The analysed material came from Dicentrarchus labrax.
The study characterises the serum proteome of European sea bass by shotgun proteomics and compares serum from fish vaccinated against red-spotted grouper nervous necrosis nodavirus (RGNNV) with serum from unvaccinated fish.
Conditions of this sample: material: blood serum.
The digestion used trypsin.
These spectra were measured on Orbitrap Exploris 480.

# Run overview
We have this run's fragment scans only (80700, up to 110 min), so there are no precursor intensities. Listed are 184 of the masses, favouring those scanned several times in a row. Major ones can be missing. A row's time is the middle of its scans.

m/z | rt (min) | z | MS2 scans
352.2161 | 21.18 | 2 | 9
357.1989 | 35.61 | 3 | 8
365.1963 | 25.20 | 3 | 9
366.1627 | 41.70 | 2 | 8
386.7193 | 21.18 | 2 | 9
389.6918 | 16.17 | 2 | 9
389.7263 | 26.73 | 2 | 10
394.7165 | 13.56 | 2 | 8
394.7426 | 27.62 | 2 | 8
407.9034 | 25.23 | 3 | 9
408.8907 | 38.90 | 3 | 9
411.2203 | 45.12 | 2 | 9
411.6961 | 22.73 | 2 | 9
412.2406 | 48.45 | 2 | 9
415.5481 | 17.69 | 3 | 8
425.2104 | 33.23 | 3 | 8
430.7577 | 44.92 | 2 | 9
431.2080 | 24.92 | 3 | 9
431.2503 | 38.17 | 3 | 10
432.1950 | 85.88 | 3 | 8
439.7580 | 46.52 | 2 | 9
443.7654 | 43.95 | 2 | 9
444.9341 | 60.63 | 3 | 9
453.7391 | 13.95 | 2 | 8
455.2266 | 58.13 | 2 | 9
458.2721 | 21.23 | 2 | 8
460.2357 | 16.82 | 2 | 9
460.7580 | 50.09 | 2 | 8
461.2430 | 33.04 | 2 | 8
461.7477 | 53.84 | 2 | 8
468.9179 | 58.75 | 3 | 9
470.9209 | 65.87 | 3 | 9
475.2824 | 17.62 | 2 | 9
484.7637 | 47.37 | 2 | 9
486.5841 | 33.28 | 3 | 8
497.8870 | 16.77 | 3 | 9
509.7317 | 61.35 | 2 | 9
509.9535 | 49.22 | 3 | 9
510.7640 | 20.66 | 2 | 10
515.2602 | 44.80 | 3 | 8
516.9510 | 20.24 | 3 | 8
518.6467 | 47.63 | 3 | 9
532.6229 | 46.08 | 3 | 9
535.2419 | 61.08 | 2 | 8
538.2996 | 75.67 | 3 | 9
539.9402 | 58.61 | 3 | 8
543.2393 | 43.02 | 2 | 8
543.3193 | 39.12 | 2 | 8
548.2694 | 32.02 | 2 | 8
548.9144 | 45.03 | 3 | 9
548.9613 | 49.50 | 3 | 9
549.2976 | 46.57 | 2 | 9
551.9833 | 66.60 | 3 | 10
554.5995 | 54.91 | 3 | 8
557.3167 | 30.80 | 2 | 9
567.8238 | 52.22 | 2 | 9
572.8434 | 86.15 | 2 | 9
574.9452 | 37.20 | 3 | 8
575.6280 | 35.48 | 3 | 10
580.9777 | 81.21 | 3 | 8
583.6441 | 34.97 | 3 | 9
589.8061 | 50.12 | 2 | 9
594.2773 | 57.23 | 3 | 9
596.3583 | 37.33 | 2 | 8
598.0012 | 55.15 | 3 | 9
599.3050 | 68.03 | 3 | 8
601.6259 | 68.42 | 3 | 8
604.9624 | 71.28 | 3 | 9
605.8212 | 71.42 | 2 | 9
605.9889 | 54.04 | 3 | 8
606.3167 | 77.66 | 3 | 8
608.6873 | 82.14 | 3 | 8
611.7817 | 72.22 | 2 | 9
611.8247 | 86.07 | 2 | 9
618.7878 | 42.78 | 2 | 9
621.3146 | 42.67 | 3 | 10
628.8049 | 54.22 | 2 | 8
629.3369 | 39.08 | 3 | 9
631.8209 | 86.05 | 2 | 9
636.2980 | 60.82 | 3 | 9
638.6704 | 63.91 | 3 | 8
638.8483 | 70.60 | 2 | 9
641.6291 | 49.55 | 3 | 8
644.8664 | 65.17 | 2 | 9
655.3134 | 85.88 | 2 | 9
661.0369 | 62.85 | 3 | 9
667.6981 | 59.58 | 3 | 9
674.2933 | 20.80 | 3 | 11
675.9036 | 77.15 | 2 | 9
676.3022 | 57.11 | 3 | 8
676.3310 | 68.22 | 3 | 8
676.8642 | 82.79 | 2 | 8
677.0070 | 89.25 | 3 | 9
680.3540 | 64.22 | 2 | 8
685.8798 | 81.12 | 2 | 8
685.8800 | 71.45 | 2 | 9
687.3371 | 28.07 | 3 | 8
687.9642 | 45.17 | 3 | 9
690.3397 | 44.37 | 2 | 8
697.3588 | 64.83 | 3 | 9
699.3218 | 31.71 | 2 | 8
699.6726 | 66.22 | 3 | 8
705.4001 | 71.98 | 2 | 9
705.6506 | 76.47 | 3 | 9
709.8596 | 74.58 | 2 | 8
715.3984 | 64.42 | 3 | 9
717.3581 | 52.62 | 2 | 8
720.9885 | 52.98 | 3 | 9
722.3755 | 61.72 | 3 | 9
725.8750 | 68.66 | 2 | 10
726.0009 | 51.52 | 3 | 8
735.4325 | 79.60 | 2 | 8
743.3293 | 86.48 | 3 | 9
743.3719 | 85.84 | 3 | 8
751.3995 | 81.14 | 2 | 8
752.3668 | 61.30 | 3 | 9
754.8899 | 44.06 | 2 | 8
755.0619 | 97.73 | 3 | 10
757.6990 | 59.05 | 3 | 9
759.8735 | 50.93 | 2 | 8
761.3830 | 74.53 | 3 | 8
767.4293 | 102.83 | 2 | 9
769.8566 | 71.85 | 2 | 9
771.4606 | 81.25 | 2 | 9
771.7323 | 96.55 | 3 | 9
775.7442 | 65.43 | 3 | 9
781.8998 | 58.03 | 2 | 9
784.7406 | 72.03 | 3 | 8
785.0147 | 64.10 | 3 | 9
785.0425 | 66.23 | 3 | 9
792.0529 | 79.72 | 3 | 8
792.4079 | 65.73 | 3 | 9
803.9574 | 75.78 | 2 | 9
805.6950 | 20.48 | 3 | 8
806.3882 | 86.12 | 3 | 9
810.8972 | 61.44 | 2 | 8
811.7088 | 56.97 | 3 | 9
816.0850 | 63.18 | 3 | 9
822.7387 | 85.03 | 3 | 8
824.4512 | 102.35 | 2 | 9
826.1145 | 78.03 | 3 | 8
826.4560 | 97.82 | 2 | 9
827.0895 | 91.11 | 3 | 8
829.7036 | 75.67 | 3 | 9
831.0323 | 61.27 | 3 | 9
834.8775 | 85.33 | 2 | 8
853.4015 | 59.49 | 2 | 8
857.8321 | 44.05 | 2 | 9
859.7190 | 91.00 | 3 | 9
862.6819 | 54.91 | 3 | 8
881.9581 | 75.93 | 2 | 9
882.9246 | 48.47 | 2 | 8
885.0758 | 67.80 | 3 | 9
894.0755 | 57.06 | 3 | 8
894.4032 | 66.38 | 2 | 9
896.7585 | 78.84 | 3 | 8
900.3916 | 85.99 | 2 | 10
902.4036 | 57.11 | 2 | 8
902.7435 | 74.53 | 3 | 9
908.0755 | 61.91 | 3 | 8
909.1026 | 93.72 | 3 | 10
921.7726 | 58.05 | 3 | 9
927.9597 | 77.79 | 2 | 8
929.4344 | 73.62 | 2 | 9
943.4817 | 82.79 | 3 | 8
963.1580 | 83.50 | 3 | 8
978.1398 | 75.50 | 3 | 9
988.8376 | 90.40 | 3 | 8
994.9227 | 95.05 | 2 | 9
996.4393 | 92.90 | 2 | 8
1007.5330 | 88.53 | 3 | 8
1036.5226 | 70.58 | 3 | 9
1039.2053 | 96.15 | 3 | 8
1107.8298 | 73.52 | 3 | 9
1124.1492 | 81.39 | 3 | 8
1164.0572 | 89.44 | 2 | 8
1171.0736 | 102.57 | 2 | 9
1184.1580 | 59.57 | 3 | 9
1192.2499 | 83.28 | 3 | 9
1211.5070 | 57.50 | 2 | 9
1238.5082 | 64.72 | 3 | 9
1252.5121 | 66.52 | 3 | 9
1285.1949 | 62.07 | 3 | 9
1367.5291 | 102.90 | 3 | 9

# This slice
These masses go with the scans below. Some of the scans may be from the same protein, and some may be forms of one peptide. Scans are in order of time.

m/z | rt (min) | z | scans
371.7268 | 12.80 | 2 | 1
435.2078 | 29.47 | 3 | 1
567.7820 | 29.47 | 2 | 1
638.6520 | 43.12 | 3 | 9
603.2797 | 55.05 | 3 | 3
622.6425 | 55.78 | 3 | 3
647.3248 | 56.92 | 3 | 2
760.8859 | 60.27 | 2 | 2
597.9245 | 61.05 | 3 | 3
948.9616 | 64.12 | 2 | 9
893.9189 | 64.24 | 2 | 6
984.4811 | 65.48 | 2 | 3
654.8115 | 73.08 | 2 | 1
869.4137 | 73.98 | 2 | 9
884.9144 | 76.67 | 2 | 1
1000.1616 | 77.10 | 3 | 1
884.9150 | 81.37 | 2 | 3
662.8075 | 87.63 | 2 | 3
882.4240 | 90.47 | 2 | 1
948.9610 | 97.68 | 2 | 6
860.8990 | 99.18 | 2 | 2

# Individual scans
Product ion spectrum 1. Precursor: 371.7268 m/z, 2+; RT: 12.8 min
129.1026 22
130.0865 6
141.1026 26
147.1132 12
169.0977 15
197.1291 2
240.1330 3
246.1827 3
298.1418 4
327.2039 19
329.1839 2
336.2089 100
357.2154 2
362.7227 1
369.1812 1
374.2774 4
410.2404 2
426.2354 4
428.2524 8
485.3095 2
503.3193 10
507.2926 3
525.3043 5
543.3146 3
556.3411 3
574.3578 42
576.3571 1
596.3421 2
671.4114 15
Best hit: APAEKVK
Estimated confidence: very strong
Protein: Serotransferrin (A0A8C4EEN9)
Peak assignments:
- y1-H2O, 129.1026
- y1-NH3, 130.0865
- a2, 141.1026
- y1, 147.1132
- b2, 169.0977
- b3, 240.1330
- y2, 246.1827
- internal-PAE, 298.1418
- y6-H2O++, 327.2039
- internal-AEK, 329.1839
- y6++, 336.2089
- internal-EKV, 357.2154
- parent-H2O++, 362.7227
- b4, 369.1812
- y3, 374.2774
- internal-PAEK, 426.2354
- internal-AEKV, 428.2524
- y4-H2O, 485.3095
- y4, 503.3193
- internal-PAEKV, 525.3043
- y5, 574.3578
- b6, 596.3421
- y6, 671.4114

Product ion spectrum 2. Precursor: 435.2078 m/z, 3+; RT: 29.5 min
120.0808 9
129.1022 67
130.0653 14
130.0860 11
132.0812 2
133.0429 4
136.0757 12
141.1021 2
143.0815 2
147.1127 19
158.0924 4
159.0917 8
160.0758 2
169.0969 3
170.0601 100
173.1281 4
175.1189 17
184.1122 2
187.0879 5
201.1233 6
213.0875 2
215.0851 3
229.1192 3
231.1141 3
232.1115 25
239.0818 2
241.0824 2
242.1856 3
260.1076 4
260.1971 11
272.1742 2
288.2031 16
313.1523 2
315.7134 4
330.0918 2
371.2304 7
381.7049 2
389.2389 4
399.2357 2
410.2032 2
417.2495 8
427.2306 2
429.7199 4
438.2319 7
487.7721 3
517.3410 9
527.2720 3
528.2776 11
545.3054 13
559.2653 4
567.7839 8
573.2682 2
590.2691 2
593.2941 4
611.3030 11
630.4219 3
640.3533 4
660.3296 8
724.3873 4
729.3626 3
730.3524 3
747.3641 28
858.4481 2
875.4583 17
Best hit: no confident match

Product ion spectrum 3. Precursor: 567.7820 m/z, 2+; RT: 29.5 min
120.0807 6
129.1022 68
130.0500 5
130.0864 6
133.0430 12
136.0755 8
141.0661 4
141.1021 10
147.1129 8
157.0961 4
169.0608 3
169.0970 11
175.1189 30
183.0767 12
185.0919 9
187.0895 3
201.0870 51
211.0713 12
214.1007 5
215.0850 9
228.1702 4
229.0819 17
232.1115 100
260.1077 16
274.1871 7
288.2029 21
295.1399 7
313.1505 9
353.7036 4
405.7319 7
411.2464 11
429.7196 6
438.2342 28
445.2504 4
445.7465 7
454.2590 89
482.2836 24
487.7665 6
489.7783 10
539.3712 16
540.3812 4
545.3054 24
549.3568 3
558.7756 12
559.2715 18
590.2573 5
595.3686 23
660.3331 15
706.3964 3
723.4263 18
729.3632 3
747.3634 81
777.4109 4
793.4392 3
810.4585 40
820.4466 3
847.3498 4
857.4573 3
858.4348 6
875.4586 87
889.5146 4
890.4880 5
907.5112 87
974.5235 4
Best hit: C[+57.0215]VKSDQELR
Estimated confidence: very strong
Protein: Serotransferrin (A0A8C4EEN9)
Peak assignments:
- a1, 133.0430
- y1, 175.1189
- internal-VK, 228.1702
- a2, 232.1115
- b2, 260.1077
- y2, 288.2029
- y7-NH3++, 429.7196
- y7++, 438.2342
- y8++, 487.7665
- y4, 545.3054
- parent-H2O++, 558.7756
- parent-NH3++, 559.2715
- b5, 590.2573
- y5, 660.3331
- y6-H2O, 729.3632
- y6, 747.3634
- b7, 847.3498
- y7-H2O, 857.4573
- y7-NH3, 858.4348
- y7, 875.4586
- y8, 974.5235

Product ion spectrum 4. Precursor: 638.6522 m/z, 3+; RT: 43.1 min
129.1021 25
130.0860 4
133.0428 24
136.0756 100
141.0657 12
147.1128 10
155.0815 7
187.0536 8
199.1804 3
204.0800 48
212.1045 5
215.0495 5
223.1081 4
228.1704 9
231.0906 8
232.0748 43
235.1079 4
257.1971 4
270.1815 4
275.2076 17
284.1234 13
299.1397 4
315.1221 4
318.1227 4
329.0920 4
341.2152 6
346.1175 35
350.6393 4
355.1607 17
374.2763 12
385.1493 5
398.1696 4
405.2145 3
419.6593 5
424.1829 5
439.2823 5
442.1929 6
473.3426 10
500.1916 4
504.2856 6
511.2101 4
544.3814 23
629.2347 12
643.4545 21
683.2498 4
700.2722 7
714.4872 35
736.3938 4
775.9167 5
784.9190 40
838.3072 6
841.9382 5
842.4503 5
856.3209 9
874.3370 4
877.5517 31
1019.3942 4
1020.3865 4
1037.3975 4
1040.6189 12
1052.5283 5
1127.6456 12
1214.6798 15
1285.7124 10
Best hit: C[+57.0215]ANPGEASSYYAVAVVKK
Estimated confidence: very strong
Protein: a variant or close relative of Serotransferrin (A0A8C4EEN9)
Peak assignments:
- y1-H2O, 129.1021
- y1-NH3, 130.0860
- a1, 133.0428
- immonium Y, 136.0756
- y1, 147.1128
- internal-PG, 155.0815
- a2, 204.0800
- internal-NP, 212.1045
- internal-VK, 228.1704
- b2, 232.0748
- internal-YA, 235.1079
- y2-H2O, 257.1971
- internal-VAV, 270.1815
- y2, 275.2076
- internal-PGE, 284.1234
- a3, 318.1227
- b3-NH3, 329.0920
- internal-AVAV, 341.2152
- b3, 346.1175
- internal-PGEA, 355.1607
- y3, 374.2763
- internal-YYA, 398.1696
- internal-YAVA, 405.2145
- y8++, 439.2823
- internal-PGEAS, 442.1929
- y4, 473.3426
- b5, 500.1916
- y5, 544.3814
- b6, 629.2347
- y6, 643.4545
- b7-NH3, 683.2498
- b7, 700.2722
- y7, 714.4872
- y14++, 736.3938
- y15-H2O++, 775.9167
- y15++, 784.9190
- y16++, 841.9382
- b9-H2O, 856.3209
- b9, 874.3370
- y8, 877.5517
- b10-H2O, 1019.3942
- b10, 1037.3975
- y9, 1040.6189
- y10, 1127.6456
- y11, 1214.6798
- y12, 1285.7124

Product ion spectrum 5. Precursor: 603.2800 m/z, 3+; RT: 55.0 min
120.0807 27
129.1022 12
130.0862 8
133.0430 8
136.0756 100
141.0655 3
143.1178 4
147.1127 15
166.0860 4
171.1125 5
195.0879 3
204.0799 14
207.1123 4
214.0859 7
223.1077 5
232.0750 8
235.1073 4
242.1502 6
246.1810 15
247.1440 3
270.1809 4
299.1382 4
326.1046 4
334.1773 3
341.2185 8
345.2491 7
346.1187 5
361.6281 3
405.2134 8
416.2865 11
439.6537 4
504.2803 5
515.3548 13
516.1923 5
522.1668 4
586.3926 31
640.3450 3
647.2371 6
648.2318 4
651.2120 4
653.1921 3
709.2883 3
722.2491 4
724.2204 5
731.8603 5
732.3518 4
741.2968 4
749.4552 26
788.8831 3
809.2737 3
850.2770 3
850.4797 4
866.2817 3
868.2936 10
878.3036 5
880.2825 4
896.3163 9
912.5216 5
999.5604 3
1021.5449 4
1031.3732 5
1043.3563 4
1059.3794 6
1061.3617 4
Compared with scan 4, the neutral mass is about 106.12 Da lighter. Shared peaks include scan 4's b2, b3 and y1. Moved by the same mass, divided by the ion's charge: scan 4's y15++ to 731.8603 (y14++ here), y16++ to 788.8831 (y15++ here).
Best hit: C[+57.0215]ANPGEASSYYAVAVVK with a sodium ion in place of a proton (+21.982 Da); the site is not settled
Estimated confidence: strong
Protein: a variant or close relative of Serotransferrin (A0A8C4EEN9)
Peak assignments:
- y1-H2O, 129.1022
- y1-NH3, 130.0862
- a1, 133.0430
- immonium Y, 136.0756
- internal-AV-CO, 143.1178
- y1, 147.1127
- internal-AV, 171.1125
- a2, 204.0799
- internal-YA-CO, 207.1123
- b2, 232.0750
- internal-YA, 235.1073
- internal-AVA, 242.1502
- y2, 246.1810
- internal-VAV, 270.1809
- internal-YAV, 334.1773
- internal-AVAV, 341.2185
- y3, 345.2491
- b3, 346.1187
- internal-YAVA, 405.2134
- y4, 416.2865
- y5, 515.3548
- y6, 586.3926
- b6, 651.2120
- b7, 722.2491
- y14++, 731.8603
- y7, 749.4552
- y15++, 788.8831
- b9-H2O, 878.3036
- b9, 896.3163
- y8, 912.5216
- b10, 1059.3794

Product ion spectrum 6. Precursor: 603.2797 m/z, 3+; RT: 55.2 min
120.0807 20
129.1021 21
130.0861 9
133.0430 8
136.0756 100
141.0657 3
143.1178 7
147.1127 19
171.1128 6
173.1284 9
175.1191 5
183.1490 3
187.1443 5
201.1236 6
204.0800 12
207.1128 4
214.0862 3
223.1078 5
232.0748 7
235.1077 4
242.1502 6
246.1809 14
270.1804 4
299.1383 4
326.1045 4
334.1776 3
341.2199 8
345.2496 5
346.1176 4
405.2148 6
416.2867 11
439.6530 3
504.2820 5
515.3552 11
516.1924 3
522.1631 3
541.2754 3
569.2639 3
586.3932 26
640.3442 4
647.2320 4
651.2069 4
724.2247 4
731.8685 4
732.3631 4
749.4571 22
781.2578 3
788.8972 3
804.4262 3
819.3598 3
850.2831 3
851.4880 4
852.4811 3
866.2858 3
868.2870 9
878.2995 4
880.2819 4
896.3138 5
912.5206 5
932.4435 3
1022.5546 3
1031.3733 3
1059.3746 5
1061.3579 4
The same precursor as scan 5 and at about the same time. Shared peaks include that scan's y2, y3, y4, y5, y6, y7, y8 and y14++.
Best hit: C[+57.0215]ANPGEASSYYAVAVVK with a sodium ion in place of a proton (+21.982 Da); the site is not settled
Estimated confidence: strong
Protein: a variant or close relative of Serotransferrin (A0A8C4EEN9)
Peak assignments:
- y1-H2O, 129.1021
- y1-NH3, 130.0861
- a1, 133.0430
- immonium Y, 136.0756
- internal-AV-CO, 143.1178
- y1, 147.1127
- internal-AV, 171.1128
- y3++, 173.1284
- a2, 204.0800
- internal-YA-CO, 207.1128
- b2, 232.0748
- internal-YA, 235.1077
- internal-AVA, 242.1502
- y2, 246.1809
- internal-VAV, 270.1804
- internal-YAV, 334.1776
- internal-AVAV, 341.2199
- y3, 345.2496
- b3, 346.1176
- internal-YAVA, 405.2148
- y4, 416.2867
- y5, 515.3552
- y6, 586.3932
- y14++, 731.8685
- y7, 749.4571
- b9-H2O, 878.2995
- b9, 896.3138
- y8, 912.5206
- b10, 1059.3746

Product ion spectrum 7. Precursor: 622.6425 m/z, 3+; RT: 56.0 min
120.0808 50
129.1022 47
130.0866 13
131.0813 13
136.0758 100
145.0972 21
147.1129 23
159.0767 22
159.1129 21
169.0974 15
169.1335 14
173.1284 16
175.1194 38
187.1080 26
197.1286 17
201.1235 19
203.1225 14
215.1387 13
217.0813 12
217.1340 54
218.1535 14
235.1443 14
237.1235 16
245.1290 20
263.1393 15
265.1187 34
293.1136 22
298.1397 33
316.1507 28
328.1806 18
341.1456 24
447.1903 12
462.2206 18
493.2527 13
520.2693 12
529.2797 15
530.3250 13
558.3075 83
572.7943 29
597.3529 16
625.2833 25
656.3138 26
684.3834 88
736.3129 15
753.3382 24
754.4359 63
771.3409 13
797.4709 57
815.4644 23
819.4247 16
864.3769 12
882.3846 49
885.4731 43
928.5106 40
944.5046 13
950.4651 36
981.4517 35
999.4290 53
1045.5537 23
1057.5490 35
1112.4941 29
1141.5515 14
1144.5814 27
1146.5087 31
Best hit: KC[+57.0215]GLVPVMVEQYDEAK
Estimated confidence: very strong
Protein: a variant or close relative of Serotransferrin (A0A8C4EEN9)
Peak assignments:
- y1-H2O, 129.1022
- y1-NH3, 130.0866
- immonium Y, 136.0758
- y1, 147.1129
- y2-NH3, 201.1235
- y2, 218.1535
- b6++, 328.1806
- y4, 462.2206
- b5, 558.3075
- y5, 625.2833
- y6-NH3, 736.3129
- y6, 753.3382
- b7, 754.4359
- y7-H2O, 864.3769
- y7, 882.3846
- b8, 885.4731
- y8, 981.4517
- y9, 1112.4941

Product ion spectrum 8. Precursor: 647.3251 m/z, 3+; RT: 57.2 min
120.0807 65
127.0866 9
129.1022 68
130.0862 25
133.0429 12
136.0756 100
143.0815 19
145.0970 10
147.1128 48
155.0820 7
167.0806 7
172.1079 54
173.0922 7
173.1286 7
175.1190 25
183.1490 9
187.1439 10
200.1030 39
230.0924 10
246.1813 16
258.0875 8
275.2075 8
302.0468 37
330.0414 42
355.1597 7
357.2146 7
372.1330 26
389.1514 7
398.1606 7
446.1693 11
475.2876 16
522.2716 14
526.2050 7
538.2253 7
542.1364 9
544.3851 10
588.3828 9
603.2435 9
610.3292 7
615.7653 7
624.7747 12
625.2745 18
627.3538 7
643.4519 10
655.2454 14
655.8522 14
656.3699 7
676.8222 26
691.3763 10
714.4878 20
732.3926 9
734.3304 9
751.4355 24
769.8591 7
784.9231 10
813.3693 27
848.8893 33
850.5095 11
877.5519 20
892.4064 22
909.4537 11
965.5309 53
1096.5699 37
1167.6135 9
Compared with scan 4, this peptide measures about 26.02 Da heavier. Shared peaks include that scan's y1, y2, y5, y6, y7, y8 and y15++. Shifted by that mass: scan 4's b2 to 258.0875, b3 to 372.1330, b5 to 526.2050, b6 to 655.2454.
Best hit: [+26.0157]-C[+57.0215]ANPGEASSYYAVAVVKK
Estimated confidence: strong
Protein: a variant or close relative of Serotransferrin (A0A8C4EEN9)
Peak assignments:
- y1-H2O, 129.1022
- y1-NH3, 130.0862
- immonium C(cam), 133.0429
- immonium Y, 136.0756
- y1, 147.1128
- a2, 230.0924
- b2, 258.0875
- y2, 275.2075
- internal-PGEA, 355.1597
- b3, 372.1330
- b5, 526.2050
- y5, 544.3851
- y6, 643.4519
- b6, 655.2454
- y7, 714.4878
- y15++, 784.9231
- y8, 877.5519

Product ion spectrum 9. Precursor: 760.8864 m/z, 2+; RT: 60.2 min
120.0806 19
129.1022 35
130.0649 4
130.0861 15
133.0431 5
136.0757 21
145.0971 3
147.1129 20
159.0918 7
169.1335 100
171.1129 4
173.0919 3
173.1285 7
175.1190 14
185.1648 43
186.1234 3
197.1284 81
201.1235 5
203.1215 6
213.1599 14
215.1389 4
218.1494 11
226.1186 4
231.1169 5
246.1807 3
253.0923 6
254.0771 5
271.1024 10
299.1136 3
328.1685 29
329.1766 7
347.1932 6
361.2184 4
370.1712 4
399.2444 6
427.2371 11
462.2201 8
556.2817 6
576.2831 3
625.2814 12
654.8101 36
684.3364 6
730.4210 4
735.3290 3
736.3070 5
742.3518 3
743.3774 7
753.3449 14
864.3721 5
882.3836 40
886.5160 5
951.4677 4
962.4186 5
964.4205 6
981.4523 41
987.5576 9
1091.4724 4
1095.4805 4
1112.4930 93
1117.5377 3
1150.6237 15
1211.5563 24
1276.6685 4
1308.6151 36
Relative to scan 7, the neutral mass is about 345.15 Da lighter. Shared peaks include that scan's y1, y2, y4, y5, y6, y7, y8 and y9. Shifted by that mass: scan 7's b5 to 213.1599 (b2 here).
Best hit: LVPVMVEQYDEAK
Estimated confidence: very strong
Protein: a variant or close relative of Serotransferrin (A0A8C4EEN9)
Peak assignments:
- y1-H2O, 129.1022
- y1-NH3, 130.0861
- immonium Y, 136.0757
- y1, 147.1129
- internal-VP-CO, 169.1335
- a2, 185.1648
- internal-VP, 197.1284
- y2-NH3, 201.1235
- internal-VM-CO, 203.1215
- b2, 213.1599
- y2, 218.1494
- internal-VM, 231.1169
- internal-PVM, 328.1685
- y3, 347.1932
- internal-VPVM, 427.2371
- y4, 462.2201
- internal-PVMVE, 556.2817
- y5, 625.2814
- y11++, 654.8101
- internal-PVMVEQ, 684.3364
- y6-H2O, 735.3290
- y6, 753.3449
- y7-H2O, 864.3721
- y7, 882.3836
- y8-NH3, 964.4205
- y8, 981.4523
- y9, 1112.4930
- y10, 1211.5563
- y11, 1308.6151

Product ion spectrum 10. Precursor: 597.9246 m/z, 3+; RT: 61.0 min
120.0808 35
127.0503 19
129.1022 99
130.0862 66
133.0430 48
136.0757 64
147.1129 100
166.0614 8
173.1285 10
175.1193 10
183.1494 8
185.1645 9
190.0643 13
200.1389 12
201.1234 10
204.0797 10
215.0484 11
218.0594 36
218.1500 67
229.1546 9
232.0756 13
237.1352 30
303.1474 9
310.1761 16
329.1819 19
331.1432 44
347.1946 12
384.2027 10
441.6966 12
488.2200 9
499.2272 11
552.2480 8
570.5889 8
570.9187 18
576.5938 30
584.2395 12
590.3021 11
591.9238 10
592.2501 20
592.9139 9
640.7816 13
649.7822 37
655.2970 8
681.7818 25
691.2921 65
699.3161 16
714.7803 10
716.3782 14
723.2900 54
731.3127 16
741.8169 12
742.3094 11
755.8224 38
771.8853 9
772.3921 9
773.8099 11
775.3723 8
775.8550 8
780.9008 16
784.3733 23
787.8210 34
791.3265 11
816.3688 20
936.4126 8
Relative to scan 9, this peptide measures about 270.99 Da heavier. Recurring here: scan 9's y1, y2 and y3.
Best hit: C[+57.0215]GLVPVM[+15.9949]VEQYDEAK + a calcium ion in place of two protons (+37.947 Da) (site open)
Estimated confidence: strong
Protein: a variant or close relative of Serotransferrin (A0A8C4EEN9)
Peak assignments:
- y1-H2O, 129.1022
- y1-NH3, 130.0862
- a1, 133.0430
- immonium Y, 136.0757
- y1, 147.1129
- a2, 190.0643
- y2-H2O, 200.1389
- y2-NH3, 201.1234
- b2, 218.0594
- y2, 218.1500
- a3, 303.1474
- y3-H2O, 329.1819
- b3, 331.1432
- y3, 347.1946
- parent-CH4SO+++, 576.5938
- parent-H2O+++, 591.9238
- parent-NH3+++, 592.2501
- y11-CH4SO++, 649.7822
- y11++, 681.7818
- y12-CH4SO++, 699.3161
- y12++, 731.3127
- y14-CH4SO++, 784.3733
- y14++, 816.3688

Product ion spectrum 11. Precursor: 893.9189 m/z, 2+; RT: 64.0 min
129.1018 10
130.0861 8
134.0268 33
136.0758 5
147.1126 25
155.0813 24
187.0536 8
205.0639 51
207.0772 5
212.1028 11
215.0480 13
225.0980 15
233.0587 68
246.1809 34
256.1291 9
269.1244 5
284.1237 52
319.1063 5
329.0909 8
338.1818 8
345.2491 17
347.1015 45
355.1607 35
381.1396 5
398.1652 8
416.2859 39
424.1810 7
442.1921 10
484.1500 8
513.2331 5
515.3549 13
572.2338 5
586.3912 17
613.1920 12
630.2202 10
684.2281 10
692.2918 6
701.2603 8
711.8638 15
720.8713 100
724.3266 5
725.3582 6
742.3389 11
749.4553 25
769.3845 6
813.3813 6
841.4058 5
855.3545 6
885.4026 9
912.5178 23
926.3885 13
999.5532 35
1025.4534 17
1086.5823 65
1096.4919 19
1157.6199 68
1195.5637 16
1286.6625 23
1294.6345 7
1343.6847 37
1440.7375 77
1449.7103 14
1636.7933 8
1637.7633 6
Best hit: C[+57.0215]AN[+0.9840]PGEASSYYAVAVVK
Estimated confidence: weak
Protein: a variant or close relative of Serotransferrin (A0A8C4EEN9), if the peptide is right
Peak assignments:
- y1-H2O, 129.1018
- y1-NH3, 130.0861
- immonium Y, 136.0758
- y1, 147.1126
- internal-PG, 155.0813
- y2, 246.1809
- internal-AN[+0.9840]P, 284.1237
- a3, 319.1063
- b3-H2O, 329.0909
- y3, 345.2491
- b3, 347.1015
- internal-PGEA, 355.1607
- y4, 416.2859
- internal-PGEAS, 442.1921
- b5-NH3, 484.1500
- y5, 515.3549
- y6, 586.3912
- b6-NH3, 613.1920
- b6, 630.2202
- b7-NH3, 684.2281
- b7, 701.2603
- y14-H2O++, 711.8638
- y14++, 720.8713
- y7, 749.4553
- y15-H2O++, 769.3845
- parent-NH3++, 885.4026
- y8, 912.5178
- y9, 999.5532
- y10, 1086.5823
- y11, 1157.6199
- y12, 1286.6625
- y13, 1343.6847
- y14, 1440.7375

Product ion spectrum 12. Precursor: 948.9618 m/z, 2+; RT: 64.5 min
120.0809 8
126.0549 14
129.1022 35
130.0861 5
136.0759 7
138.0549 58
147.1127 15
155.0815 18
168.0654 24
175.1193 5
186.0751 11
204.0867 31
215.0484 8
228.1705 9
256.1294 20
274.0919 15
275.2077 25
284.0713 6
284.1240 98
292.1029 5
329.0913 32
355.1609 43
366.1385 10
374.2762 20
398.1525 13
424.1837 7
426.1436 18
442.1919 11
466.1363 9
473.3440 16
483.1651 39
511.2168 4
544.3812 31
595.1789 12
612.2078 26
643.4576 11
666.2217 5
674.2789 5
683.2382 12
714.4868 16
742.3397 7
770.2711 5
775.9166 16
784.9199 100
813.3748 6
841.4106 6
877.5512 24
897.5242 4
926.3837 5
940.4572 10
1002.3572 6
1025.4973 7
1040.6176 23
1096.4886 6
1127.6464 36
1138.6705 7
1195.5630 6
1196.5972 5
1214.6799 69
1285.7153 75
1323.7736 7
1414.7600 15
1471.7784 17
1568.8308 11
Compared with scan 4, this peptide measures about 17.03 Da lighter. Shared peaks include scan 4's y5, y7, y8, y9, y10, y11, y12 and y15++. Moved by the same mass: that scan's b2 to 215.0484, b3 to 329.0913, b5 to 483.1651, b6 to 612.2078, b7 to 683.2382.
Best hit: C[+39.9949]ANPGEASSYYAVAVVKK
Estimated confidence: moderate
Protein: a variant or close relative of Serotransferrin (A0A8C4EEN9), if the peptide is right
Peak assignments:
- y1-H2O, 129.1022
- y1-NH3, 130.0861
- immonium Y, 136.0759
- y1, 147.1127
- internal-PG, 155.0815
- b2, 215.0484
- internal-VK, 228.1705
- y2, 275.2077
- internal-PGE, 284.1240
- b3, 329.0913
- internal-PGEA, 355.1609
- y3, 374.2762
- b4, 426.1436
- internal-PGEAS, 442.1919
- b5-NH3, 466.1363
- y4, 473.3440
- b5, 483.1651
- y5, 544.3812
- b6-NH3, 595.1789
- b6, 612.2078
- b7-NH3, 666.2217
- b7, 683.2382
- y7, 714.4868
- b8, 770.2711
- y15-H2O++, 775.9166
- y15++, 784.9199
- y8, 877.5512
- b10-H2O, 1002.3572
- y9, 1040.6176
- y10, 1127.6464
- y11, 1214.6799
- y12, 1285.7153
- y13, 1414.7600
- y14, 1471.7784
- y15, 1568.8308

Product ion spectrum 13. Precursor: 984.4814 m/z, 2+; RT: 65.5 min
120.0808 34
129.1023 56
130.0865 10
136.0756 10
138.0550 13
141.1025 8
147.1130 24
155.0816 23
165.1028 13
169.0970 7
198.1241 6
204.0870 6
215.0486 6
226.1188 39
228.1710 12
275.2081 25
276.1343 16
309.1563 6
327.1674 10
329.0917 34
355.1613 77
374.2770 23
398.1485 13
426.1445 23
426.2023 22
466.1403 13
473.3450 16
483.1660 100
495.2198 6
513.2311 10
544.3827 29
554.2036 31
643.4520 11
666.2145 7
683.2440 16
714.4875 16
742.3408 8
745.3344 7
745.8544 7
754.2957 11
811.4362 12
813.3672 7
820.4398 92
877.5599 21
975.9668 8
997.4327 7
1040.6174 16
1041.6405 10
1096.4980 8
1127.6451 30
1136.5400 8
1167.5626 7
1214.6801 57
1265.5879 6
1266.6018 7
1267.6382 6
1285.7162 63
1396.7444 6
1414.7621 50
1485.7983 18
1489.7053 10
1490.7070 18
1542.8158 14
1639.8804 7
Best hit: C[+39.9949]ANPGAEASSYYAVAVVKK
Estimated confidence: moderate
Protein: a variant or close relative of Serotransferrin (A0A8C4EEN9), if the peptide is right
Peak assignments:
- y1-H2O, 129.1023
- y1-NH3, 130.0865
- immonium Y, 136.0756
- y1, 147.1130
- internal-PG, 155.0816
- b2, 215.0486
- internal-PGA, 226.1188
- internal-VK, 228.1710
- y2, 275.2081
- b3, 329.0917
- internal-PGAE, 355.1613
- y3, 374.2770
- a4, 398.1485
- b4, 426.1445
- internal-PGAEA, 426.2023
- b5-NH3, 466.1403
- y4, 473.3450
- b5, 483.1660
- internal-PGAEAS, 513.2311
- y5, 544.3827
- b6, 554.2036
- y6, 643.4520
- b7-NH3, 666.2145
- b7, 683.2440
- y7, 714.4875
- y16-H2O++, 811.4362
- y16++, 820.4398
- y8, 877.5599
- parent-NH3++, 975.9668
- y9, 1040.6174
- y10, 1127.6451
- y11, 1214.6801
- y12, 1285.7162
- y13-H2O, 1396.7444
- y13, 1414.7621
- y14, 1485.7983
- y15, 1542.8158
- y16, 1639.8804

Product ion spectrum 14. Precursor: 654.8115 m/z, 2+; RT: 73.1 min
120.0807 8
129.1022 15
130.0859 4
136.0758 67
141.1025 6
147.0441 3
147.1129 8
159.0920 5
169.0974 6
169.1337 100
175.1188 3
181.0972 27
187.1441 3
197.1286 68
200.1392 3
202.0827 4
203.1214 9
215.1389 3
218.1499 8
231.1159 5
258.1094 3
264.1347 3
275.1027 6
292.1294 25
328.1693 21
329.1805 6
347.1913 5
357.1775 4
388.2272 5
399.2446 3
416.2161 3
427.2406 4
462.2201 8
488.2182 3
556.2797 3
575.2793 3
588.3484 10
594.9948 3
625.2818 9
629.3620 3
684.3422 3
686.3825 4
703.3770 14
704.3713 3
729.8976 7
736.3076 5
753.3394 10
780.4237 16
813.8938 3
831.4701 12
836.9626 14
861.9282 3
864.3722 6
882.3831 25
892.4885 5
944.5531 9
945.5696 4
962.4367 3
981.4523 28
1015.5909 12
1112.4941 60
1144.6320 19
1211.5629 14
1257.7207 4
Relative to scan 9, this peptide measures about 212.15 Da lighter. Recurring here: that scan's y3, y4, y5, y6, y7, y8, y9 and y10.
Best hit: PVMVEQYDEAK
Estimated confidence: very strong
Protein: a variant or close relative of Serotransferrin (A0A8C4EEN9)
Peak assignments:
- y1-H2O, 129.1022
- y1-NH3, 130.0859
- immonium Y, 136.0758
- y1, 147.1129
- a2, 169.1337
- b2, 197.1286
- y2-H2O, 200.1392
- internal-VM-CO, 203.1214
- y2, 218.1499
- internal-VM, 231.1159
- internal-EQ, 258.1094
- internal-QY-CO, 264.1347
- internal-QY, 292.1294
- b3, 328.1693
- y3-H2O, 329.1805
- y3, 347.1913
- internal-VEQ, 357.1775
- a4, 399.2446
- b4, 427.2406
- y4, 462.2201
- internal-MVEQ, 488.2182
- b5, 556.2797
- y5, 625.2818
- b6, 684.3422
- y6, 753.3394
- y7-H2O, 864.3722
- y7, 882.3831
- b8, 962.4367
- y8, 981.4523
- y9, 1112.4941
- y10, 1211.5629

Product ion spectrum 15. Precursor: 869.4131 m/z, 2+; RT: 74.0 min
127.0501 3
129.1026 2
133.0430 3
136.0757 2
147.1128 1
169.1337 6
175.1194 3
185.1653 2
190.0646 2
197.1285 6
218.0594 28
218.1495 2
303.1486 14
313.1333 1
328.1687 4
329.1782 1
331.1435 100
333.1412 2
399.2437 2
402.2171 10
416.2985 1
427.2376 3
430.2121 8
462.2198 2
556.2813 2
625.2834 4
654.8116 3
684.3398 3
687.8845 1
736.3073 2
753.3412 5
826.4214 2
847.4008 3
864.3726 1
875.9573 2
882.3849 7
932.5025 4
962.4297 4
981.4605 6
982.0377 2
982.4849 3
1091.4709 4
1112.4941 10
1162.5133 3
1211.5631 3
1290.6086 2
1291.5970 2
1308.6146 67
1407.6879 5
Relative to scan 7, the neutral mass is about 128.09 Da lighter. Shared peaks include that scan's y1, y2, y4, y5, y6, y7, y8 and y9. Shifted by that mass: scan 7's b5 to 430.2121 (b4 here).
Best hit: C[+57.0215]GLVPVMVEQYDEAK
Estimated confidence: very strong
Protein: a variant or close relative of Serotransferrin (A0A8C4EEN9)
Peak assignments:
- y1-H2O, 129.1026
- a1, 133.0430
- immonium Y, 136.0757
- y1, 147.1128
- internal-VP-CO, 169.1337
- a2, 190.0646
- internal-VP, 197.1285
- b2, 218.0594
- y2, 218.1495
- a3, 303.1486
- b3-H2O, 313.1333
- internal-PVM, 328.1687
- y3-H2O, 329.1782
- b3, 331.1435
- a4, 402.2171
- internal-VPVM, 427.2376
- b4, 430.2121
- y4, 462.2198
- internal-PVMVE, 556.2813
- y5, 625.2834
- y11++, 654.8116
- internal-PVMVEQ, 684.3398
- y6, 753.3412
- y7-H2O, 864.3726
- y7, 882.3849
- y8, 981.4605
- y9, 1112.4941
- y10, 1211.5631
- y11-H2O, 1290.6086
- y11-NH3, 1291.5970
- y11, 1308.6146
- y12, 1407.6879

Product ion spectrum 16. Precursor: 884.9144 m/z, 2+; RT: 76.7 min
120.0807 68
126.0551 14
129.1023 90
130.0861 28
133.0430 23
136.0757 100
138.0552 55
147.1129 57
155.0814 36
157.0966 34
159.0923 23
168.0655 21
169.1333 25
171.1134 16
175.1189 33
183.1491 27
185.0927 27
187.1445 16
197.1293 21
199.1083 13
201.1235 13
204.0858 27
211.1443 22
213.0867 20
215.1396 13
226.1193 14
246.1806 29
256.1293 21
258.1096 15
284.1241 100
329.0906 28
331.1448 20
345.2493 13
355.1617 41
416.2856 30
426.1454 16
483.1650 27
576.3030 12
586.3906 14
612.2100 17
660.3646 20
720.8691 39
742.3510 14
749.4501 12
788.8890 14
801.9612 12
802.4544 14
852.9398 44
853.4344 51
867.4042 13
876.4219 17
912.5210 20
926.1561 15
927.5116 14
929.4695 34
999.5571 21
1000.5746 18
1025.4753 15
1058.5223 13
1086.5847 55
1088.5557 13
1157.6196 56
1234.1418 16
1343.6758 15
Against scan 6, this peptide measures about 39.00 Da lighter. Shared peaks include that scan's y1, y2, y3, y4, y6, y7 and y8.
Best hit: C[+57.0215]AN[-17.0265]PGEASSYYAVAVVK
Estimated confidence: moderate
Protein: a variant or close relative of Serotransferrin (A0A8C4EEN9), if the peptide is right
Peak assignments:
- y1-H2O, 129.1023
- y1-NH3, 130.0861
- a1, 133.0430
- immonium Y, 136.0757
- y1, 147.1129
- y2, 246.1806
- internal-GEA, 258.1096
- internal-PGE, 284.1241
- b3, 329.0906
- y3, 345.2493
- internal-PGEA, 355.1617
- y4, 416.2856
- b4, 426.1454
- b5, 483.1650
- y6, 586.3906
- b6, 612.2100
- y14++, 720.8691
- y7, 749.4501
- y8, 912.5210
- y9, 999.5571
- y10, 1086.5847
- y11, 1157.6196
- y13, 1343.6758

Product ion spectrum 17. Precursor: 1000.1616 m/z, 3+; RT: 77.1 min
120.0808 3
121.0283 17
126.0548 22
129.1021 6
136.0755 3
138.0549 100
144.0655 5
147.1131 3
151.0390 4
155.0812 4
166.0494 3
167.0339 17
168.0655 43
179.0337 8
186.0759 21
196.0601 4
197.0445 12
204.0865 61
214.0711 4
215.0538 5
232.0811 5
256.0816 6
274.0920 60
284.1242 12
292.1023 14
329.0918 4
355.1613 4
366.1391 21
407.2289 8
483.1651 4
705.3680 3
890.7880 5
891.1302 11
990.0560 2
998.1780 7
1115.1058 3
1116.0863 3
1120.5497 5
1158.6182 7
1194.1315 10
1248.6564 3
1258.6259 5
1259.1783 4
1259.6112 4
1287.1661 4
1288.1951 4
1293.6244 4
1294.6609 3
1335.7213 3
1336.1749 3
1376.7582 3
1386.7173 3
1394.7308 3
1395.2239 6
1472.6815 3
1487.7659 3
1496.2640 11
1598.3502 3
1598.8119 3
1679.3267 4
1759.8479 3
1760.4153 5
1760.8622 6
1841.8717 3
Best hit: C[+57.0215]AN[-17.0265]PGEASSYYAVAVVKKNSGVTWDTLK
Estimated confidence: weak
Protein: a variant or close relative of Serotransferrin (A0A8C4EEN9), if the peptide is right
Peak assignments:
- y1-H2O, 129.1021
- immonium Y, 136.0755
- y1, 147.1131
- b3, 329.0918
- b5, 483.1651
- y18++, 990.0560
- y20++, 1115.1058
- y10, 1120.5497
- y21++, 1158.6182
- y22++, 1194.1315
- y11, 1248.6564
- y24++, 1287.1661
- y12, 1376.7582

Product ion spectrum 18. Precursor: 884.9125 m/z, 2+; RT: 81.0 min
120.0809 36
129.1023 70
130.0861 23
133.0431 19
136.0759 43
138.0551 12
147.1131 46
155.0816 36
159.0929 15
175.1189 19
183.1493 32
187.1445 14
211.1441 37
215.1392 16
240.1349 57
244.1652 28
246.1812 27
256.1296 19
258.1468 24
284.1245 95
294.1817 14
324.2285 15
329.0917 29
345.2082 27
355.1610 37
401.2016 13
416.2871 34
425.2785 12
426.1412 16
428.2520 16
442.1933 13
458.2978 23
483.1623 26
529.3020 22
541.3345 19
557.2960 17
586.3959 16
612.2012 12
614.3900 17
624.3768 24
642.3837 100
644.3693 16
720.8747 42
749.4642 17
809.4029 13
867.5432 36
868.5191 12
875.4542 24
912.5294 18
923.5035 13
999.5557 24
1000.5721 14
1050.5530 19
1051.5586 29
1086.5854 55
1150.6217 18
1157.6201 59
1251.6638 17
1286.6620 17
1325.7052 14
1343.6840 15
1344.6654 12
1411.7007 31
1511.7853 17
Compared with scan 6, the neutral mass is about 39.01 Da lighter. Shared peaks include that scan's y1, y2, y4, y6, y7 and y8.
Best hit: C[+39.9949]ANPGEASSYYAVAVVK
Estimated confidence: moderate
Protein: a variant or close relative of Serotransferrin (A0A8C4EEN9), if the peptide is right
Peak assignments:
- y1-H2O, 129.1023
- y1-NH3, 130.0861
- immonium Y, 136.0759
- y1, 147.1131
- y2, 246.1812
- internal-PGE, 284.1245
- b3, 329.0917
- internal-PGEA, 355.1610
- y4, 416.2871
- b4, 426.1412
- internal-PGEAS, 442.1933
- b5, 483.1623
- y6, 586.3959
- b6, 612.2012
- y14++, 720.8747
- y7, 749.4642
- y8, 912.5294
- y9, 999.5557
- y10, 1086.5854
- y11, 1157.6201
- y12, 1286.6620
- y13, 1343.6840

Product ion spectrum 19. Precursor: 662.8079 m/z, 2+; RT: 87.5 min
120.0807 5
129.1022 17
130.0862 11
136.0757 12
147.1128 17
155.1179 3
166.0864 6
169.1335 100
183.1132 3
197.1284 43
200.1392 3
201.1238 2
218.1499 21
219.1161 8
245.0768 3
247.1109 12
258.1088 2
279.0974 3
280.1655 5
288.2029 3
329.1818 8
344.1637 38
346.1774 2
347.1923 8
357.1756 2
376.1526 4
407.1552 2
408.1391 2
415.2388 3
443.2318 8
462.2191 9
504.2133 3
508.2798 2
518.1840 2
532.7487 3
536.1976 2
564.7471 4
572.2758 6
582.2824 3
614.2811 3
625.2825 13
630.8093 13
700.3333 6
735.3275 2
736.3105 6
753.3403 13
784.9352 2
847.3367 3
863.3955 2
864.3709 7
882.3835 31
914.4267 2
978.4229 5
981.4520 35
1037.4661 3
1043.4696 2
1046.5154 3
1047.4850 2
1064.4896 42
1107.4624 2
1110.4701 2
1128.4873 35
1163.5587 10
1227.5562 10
Against scan 14, this peptide measures about 15.99 Da heavier. The peaks in common include that scan's y1, y2, y3, y4, y5, y6, y7 and y8. Shifted by that mass: that scan's b3 to 344.1637, b4 to 443.2318, b5 to 572.2758, b6 to 700.3333, b8 to 978.4229.
Best hit: PVM[+15.9949]VEQYDEAK
Estimated confidence: very strong
Protein: a variant or close relative of Serotransferrin (A0A8C4EEN9)
Peak assignments:
- y1-H2O, 129.1022
- y1-NH3, 130.0862
- immonium Y, 136.0757
- y1, 147.1128
- a2, 169.1335
- b2, 197.1284
- y2-H2O, 200.1392
- y2-NH3, 201.1238
- y2, 218.1499
- internal-VM[+15.9949]-CO, 219.1161
- internal-DE, 245.0768
- internal-VM[+15.9949], 247.1109
- internal-EQ, 258.1088
- internal-YD, 279.0974
- b3-CH4SO, 280.1655
- y3-H2O, 329.1818
- b3, 344.1637
- internal-VM[+15.9949]V, 346.1774
- y3, 347.1923
- internal-VEQ, 357.1756
- internal-M[+15.9949]VE, 376.1526
- internal-QYD, 407.1552
- internal-YDE, 408.1391
- a4, 415.2388
- b4, 443.2318
- y4, 462.2191
- internal-M[+15.9949]VEQ, 504.2133
- b5-CH4SO, 508.2798
- y9-CH4SO++, 532.7487
- internal-EQYD, 536.1976
- y9++, 564.7471
- b5, 572.2758
- y10-CH4SO++, 582.2824
- y10++, 614.2811
- y5, 625.2825
- parent-CH4SO++, 630.8093
- b6, 700.3333
- y6-H2O, 735.3275
- y6-NH3, 736.3105
- y6, 753.3403
- b7, 863.3955
- y7-H2O, 864.3709
- y7, 882.3835
- b8-CH4SO, 914.4267
- b8, 978.4229
- y8, 981.4520
- b9-CH4SO, 1043.4696
- y9-CH4SO, 1064.4896
- b9, 1107.4624
- y9-H2O, 1110.4701
- y9, 1128.4873
- y10-CH4SO, 1163.5587
- y10, 1227.5562

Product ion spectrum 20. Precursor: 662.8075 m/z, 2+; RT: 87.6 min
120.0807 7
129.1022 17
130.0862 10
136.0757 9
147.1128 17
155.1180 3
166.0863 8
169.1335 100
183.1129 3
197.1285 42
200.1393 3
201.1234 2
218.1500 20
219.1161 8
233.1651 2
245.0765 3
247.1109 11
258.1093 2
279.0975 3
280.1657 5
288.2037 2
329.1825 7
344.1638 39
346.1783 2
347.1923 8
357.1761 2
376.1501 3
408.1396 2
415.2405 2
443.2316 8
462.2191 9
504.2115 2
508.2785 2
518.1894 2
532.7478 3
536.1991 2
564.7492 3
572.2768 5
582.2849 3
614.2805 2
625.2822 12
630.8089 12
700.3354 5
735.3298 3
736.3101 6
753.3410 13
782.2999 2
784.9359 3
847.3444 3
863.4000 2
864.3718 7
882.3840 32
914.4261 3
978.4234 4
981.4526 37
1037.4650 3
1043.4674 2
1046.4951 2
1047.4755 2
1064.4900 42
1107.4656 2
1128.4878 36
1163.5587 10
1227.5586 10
Same precursor as scan 19 and at about the same time. The peaks in common include scan 19's y5, y6, y7, y8, y9, y9++, y10 and y10++.
Best hit: PVM[+15.9949]VEQYDEAK
Estimated confidence: very strong
Protein: a variant or close relative of Serotransferrin (A0A8C4EEN9)
Peak assignments:
- y1-H2O, 129.1022
- y1-NH3, 130.0862
- immonium Y, 136.0757
- y1, 147.1128
- a2, 169.1335
- b2, 197.1285
- y2-H2O, 200.1393
- y2-NH3, 201.1234
- y2, 218.1500
- internal-VM[+15.9949]-CO, 219.1161
- internal-DE, 245.0765
- internal-VM[+15.9949], 247.1109
- internal-EQ, 258.1093
- internal-YD, 279.0975
- b3-CH4SO, 280.1657
- y3-H2O, 329.1825
- b3, 344.1638
- internal-VM[+15.9949]V, 346.1783
- y3, 347.1923
- internal-VEQ, 357.1761
- internal-YDE, 408.1396
- a4, 415.2405
- b4, 443.2316
- y4, 462.2191
- internal-M[+15.9949]VEQ, 504.2115
- b5-CH4SO, 508.2785
- y9-CH4SO++, 532.7478
- internal-EQYD, 536.1991
- y9++, 564.7492
- b5, 572.2768
- y10-CH4SO++, 582.2849
- y10++, 614.2805
- y5, 625.2822
- parent-CH4SO++, 630.8089
- b6, 700.3354
- y6-H2O, 735.3298
- y6-NH3, 736.3101
- y6, 753.3410
- b7, 863.4000
- y7-H2O, 864.3718
- y7, 882.3840
- b8-CH4SO, 914.4261
- b8, 978.4234
- y8, 981.4526
- b9-CH4SO, 1043.4674
- y9-CH4SO, 1064.4900
- b9, 1107.4656
- y9, 1128.4878
- y10-CH4SO, 1163.5587
- y10, 1227.5586

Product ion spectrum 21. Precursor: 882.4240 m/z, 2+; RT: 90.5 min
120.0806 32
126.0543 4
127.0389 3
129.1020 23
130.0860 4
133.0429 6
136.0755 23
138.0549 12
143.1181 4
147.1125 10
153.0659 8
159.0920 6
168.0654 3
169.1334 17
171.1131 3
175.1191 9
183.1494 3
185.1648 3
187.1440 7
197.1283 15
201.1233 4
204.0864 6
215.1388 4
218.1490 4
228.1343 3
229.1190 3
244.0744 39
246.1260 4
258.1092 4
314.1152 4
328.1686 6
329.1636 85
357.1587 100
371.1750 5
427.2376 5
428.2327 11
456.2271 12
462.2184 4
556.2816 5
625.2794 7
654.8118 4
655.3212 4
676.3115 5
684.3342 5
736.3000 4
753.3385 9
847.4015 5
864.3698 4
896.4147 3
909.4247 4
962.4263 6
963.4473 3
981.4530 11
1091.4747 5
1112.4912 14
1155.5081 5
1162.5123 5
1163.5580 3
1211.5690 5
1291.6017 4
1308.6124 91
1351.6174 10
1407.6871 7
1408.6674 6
Compared with scan 15, this peptide measures about 26.02 Da heavier. The peaks in common include that scan's y5, y6, y8, y9, y10, y11, y11++ and y12. Shifted by that mass: scan 15's b2 to 244.0744, b3 to 357.1587, b4 to 456.2271.
Best hit: [+26.0157]-C[+57.0215]GLVPVMVEQYDEAK
Estimated confidence: strong
Protein: a variant or close relative of Serotransferrin (A0A8C4EEN9)
Peak assignments:
- y1-H2O, 129.1020
- y1-NH3, 130.0860
- immonium C(cam), 133.0429
- immonium Y, 136.0755
- internal-GL-CO, 143.1181
- y1, 147.1125
- internal-VP-CO, 169.1334
- internal-GL, 171.1131
- internal-VP, 197.1283
- y2-NH3, 201.1233
- y2, 218.1490
- internal-VE, 229.1190
- b2, 244.0744
- internal-EQ, 258.1092
- internal-PVM, 328.1686
- a3, 329.1636
- b3, 357.1587
- internal-VPVM, 427.2376
- a4, 428.2327
- b4, 456.2271
- y4, 462.2184
- internal-PVMVE, 556.2816
- y5, 625.2794
- y11++, 654.8118
- internal-PVMVEQ, 684.3342
- y6, 753.3385
- y7-H2O, 864.3698
- y8-H2O, 963.4473
- y8, 981.4530
- y9, 1112.4912
- y10, 1211.5690
- y11, 1308.6124
- y12, 1407.6871

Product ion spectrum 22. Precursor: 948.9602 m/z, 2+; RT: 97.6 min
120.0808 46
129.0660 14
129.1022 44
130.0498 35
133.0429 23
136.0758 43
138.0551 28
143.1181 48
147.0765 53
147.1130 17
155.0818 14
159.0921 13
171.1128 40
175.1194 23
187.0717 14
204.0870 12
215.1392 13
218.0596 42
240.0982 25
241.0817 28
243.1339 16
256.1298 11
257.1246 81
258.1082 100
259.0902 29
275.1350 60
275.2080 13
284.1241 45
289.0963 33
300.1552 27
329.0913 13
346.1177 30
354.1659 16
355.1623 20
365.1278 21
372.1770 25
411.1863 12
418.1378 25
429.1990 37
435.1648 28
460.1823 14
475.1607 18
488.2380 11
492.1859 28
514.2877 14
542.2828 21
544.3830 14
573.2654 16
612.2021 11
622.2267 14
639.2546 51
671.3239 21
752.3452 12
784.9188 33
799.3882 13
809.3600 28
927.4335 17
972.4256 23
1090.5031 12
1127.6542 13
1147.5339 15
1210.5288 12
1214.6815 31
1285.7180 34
Best hit: C[+57.0215]AN[-17.0265]PGEASSYYAVAVVKK
Estimated confidence: weak
Protein: a variant or close relative of Serotransferrin (A0A8C4EEN9), if the peptide is right
Peak assignments:
- y1-H2O, 129.1022
- a1, 133.0429
- immonium Y, 136.0758
- y1, 147.1130
- y2, 275.2080
- b3, 329.0913
- y5, 544.3830
- y15++, 784.9188
- y10, 1127.6542
- y11, 1214.6815
- y12, 1285.7180

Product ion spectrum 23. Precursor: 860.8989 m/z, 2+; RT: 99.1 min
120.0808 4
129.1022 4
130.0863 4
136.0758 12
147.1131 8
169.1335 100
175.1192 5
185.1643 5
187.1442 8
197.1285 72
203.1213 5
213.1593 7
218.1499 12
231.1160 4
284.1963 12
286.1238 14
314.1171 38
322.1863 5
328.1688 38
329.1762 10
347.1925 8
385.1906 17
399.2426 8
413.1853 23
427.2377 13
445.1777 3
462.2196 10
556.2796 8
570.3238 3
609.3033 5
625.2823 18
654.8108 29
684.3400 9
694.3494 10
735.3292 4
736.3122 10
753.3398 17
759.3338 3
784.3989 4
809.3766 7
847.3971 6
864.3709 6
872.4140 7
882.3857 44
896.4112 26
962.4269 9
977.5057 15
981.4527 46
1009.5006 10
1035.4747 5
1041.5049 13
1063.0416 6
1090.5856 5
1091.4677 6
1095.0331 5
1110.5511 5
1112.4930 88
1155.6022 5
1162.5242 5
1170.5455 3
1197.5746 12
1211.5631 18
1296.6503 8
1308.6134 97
Compared with scan 15, the neutral mass is about 17.03 Da lighter. Shared peaks include that scan's y5, y6, y7, y8, y9, y10, y11 and y11++. Shifted by that mass: that scan's b3 to 314.1171, b4 to 413.1853.
Best hit: C[+39.9949]GLVPVMVEQYDEAK
Estimated confidence: moderate
Protein: a variant or close relative of Serotransferrin (A0A8C4EEN9), if the peptide is right
Peak assignments:
- y1-H2O, 129.1022
- y1-NH3, 130.0863
- immonium Y, 136.0758
- y1, 147.1131
- internal-VP-CO, 169.1335
- internal-LV-CO, 185.1643
- internal-VP, 197.1285
- internal-VM-CO, 203.1213
- internal-LV, 213.1593
- y2, 218.1499
- internal-VM, 231.1160
- a3, 286.1238
- b3, 314.1171
- internal-PVM, 328.1688
- y3, 347.1925
- a4, 385.1906
- b4, 413.1853
- internal-VPVM, 427.2377
- y4, 462.2196
- internal-PVMVE, 556.2796
- b6, 609.3033
- y5, 625.2823
- y11++, 654.8108
- internal-PVMVEQ, 684.3400
- y6-H2O, 735.3292
- y6-NH3, 736.3122
- y6, 753.3398
- y7-H2O, 864.3709
- y7, 882.3857
- y8, 981.4527
- y9, 1112.4930
- y10, 1211.5631
- y11, 1308.6134

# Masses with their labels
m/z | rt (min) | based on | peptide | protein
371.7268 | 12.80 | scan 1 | APAEKVK | Serotransferrin (A0A8C4EEN9)
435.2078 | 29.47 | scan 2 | no label | -
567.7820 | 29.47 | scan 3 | C[+57.0215]VKSDQELR | Serotransferrin (A0A8C4EEN9)
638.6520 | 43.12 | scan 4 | C[+57.0215]ANPGEASSYYAVAVVKK | a variant or close relative of Serotransferrin (A0A8C4EEN9)
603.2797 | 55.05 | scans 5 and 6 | C[+57.0215]ANPGEASSYYAVAVVK plus a sodium ion in place of a proton (+21.982 Da), site not determined | a variant or close relative of Serotransferrin (A0A8C4EEN9)
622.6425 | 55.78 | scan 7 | KC[+57.0215]GLVPVMVEQYDEAK | a variant or close relative of Serotransferrin (A0A8C4EEN9)
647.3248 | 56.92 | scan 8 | [+26.0157]-C[+57.0215]ANPGEASSYYAVAVVKK | a variant or close relative of Serotransferrin (A0A8C4EEN9)
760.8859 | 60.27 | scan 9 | LVPVMVEQYDEAK | a variant or close relative of Serotransferrin (A0A8C4EEN9)
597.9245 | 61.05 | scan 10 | C[+57.0215]GLVPVM[+15.9949]VEQYDEAK, carrying a calcium ion in place of two protons (+37.947 Da) at an undetermined site | a variant or close relative of Serotransferrin (A0A8C4EEN9)
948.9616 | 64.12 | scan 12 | C[+39.9949]ANPGEASSYYAVAVVKK (uncertain) | a variant or close relative of Serotransferrin (A0A8C4EEN9), if the peptide is right
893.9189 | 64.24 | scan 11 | C[+57.0215]AN[+0.9840]PGEASSYYAVAVVK (only a guess) | a variant or close relative of Serotransferrin (A0A8C4EEN9), if the peptide is right
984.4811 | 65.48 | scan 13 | C[+39.9949]ANPGAEASSYYAVAVVKK (uncertain) | a variant or close relative of Serotransferrin (A0A8C4EEN9), if the peptide is right
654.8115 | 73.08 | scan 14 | PVMVEQYDEAK | a variant or close relative of Serotransferrin (A0A8C4EEN9)
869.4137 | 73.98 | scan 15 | C[+57.0215]GLVPVMVEQYDEAK | a variant or close relative of Serotransferrin (A0A8C4EEN9)
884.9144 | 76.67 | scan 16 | C[+57.0215]AN[-17.0265]PGEASSYYAVAVVK (uncertain) | a variant or close relative of Serotransferrin (A0A8C4EEN9), if the peptide is right
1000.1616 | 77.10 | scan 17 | C[+57.0215]AN[-17.0265]PGEASSYYAVAVVKKNSGVTWDTLK (only a guess) | a variant or close relative of Serotransferrin (A0A8C4EEN9), if the peptide is right
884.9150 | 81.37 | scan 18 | C[+39.9949]ANPGEASSYYAVAVVK (uncertain) | a variant or close relative of Serotransferrin (A0A8C4EEN9), if the peptide is right
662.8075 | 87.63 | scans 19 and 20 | PVM[+15.9949]VEQYDEAK | a variant or close relative of Serotransferrin (A0A8C4EEN9)
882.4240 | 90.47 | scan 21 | [+26.0157]-C[+57.0215]GLVPVMVEQYDEAK | a variant or close relative of Serotransferrin (A0A8C4EEN9)
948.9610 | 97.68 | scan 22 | C[+57.0215]AN[-17.0265]PGEASSYYAVAVVKK (only a guess) | a variant or close relative of Serotransferrin (A0A8C4EEN9), if the peptide is right
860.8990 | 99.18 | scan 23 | C[+39.9949]GLVPVMVEQYDEAK (uncertain) | a variant or close relative of Serotransferrin (A0A8C4EEN9), if the peptide is right

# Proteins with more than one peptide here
- Scans 1, 3, 4, 5, 6, 7, 8, 9, 10, 14, 15, 19, 20 and 21: 8 peptides of Serotransferrin (A0A8C4EEN9) or of its close relatives. Scans 11, 12, 13, 16, 17, 18, 22 and 23 may belong here too.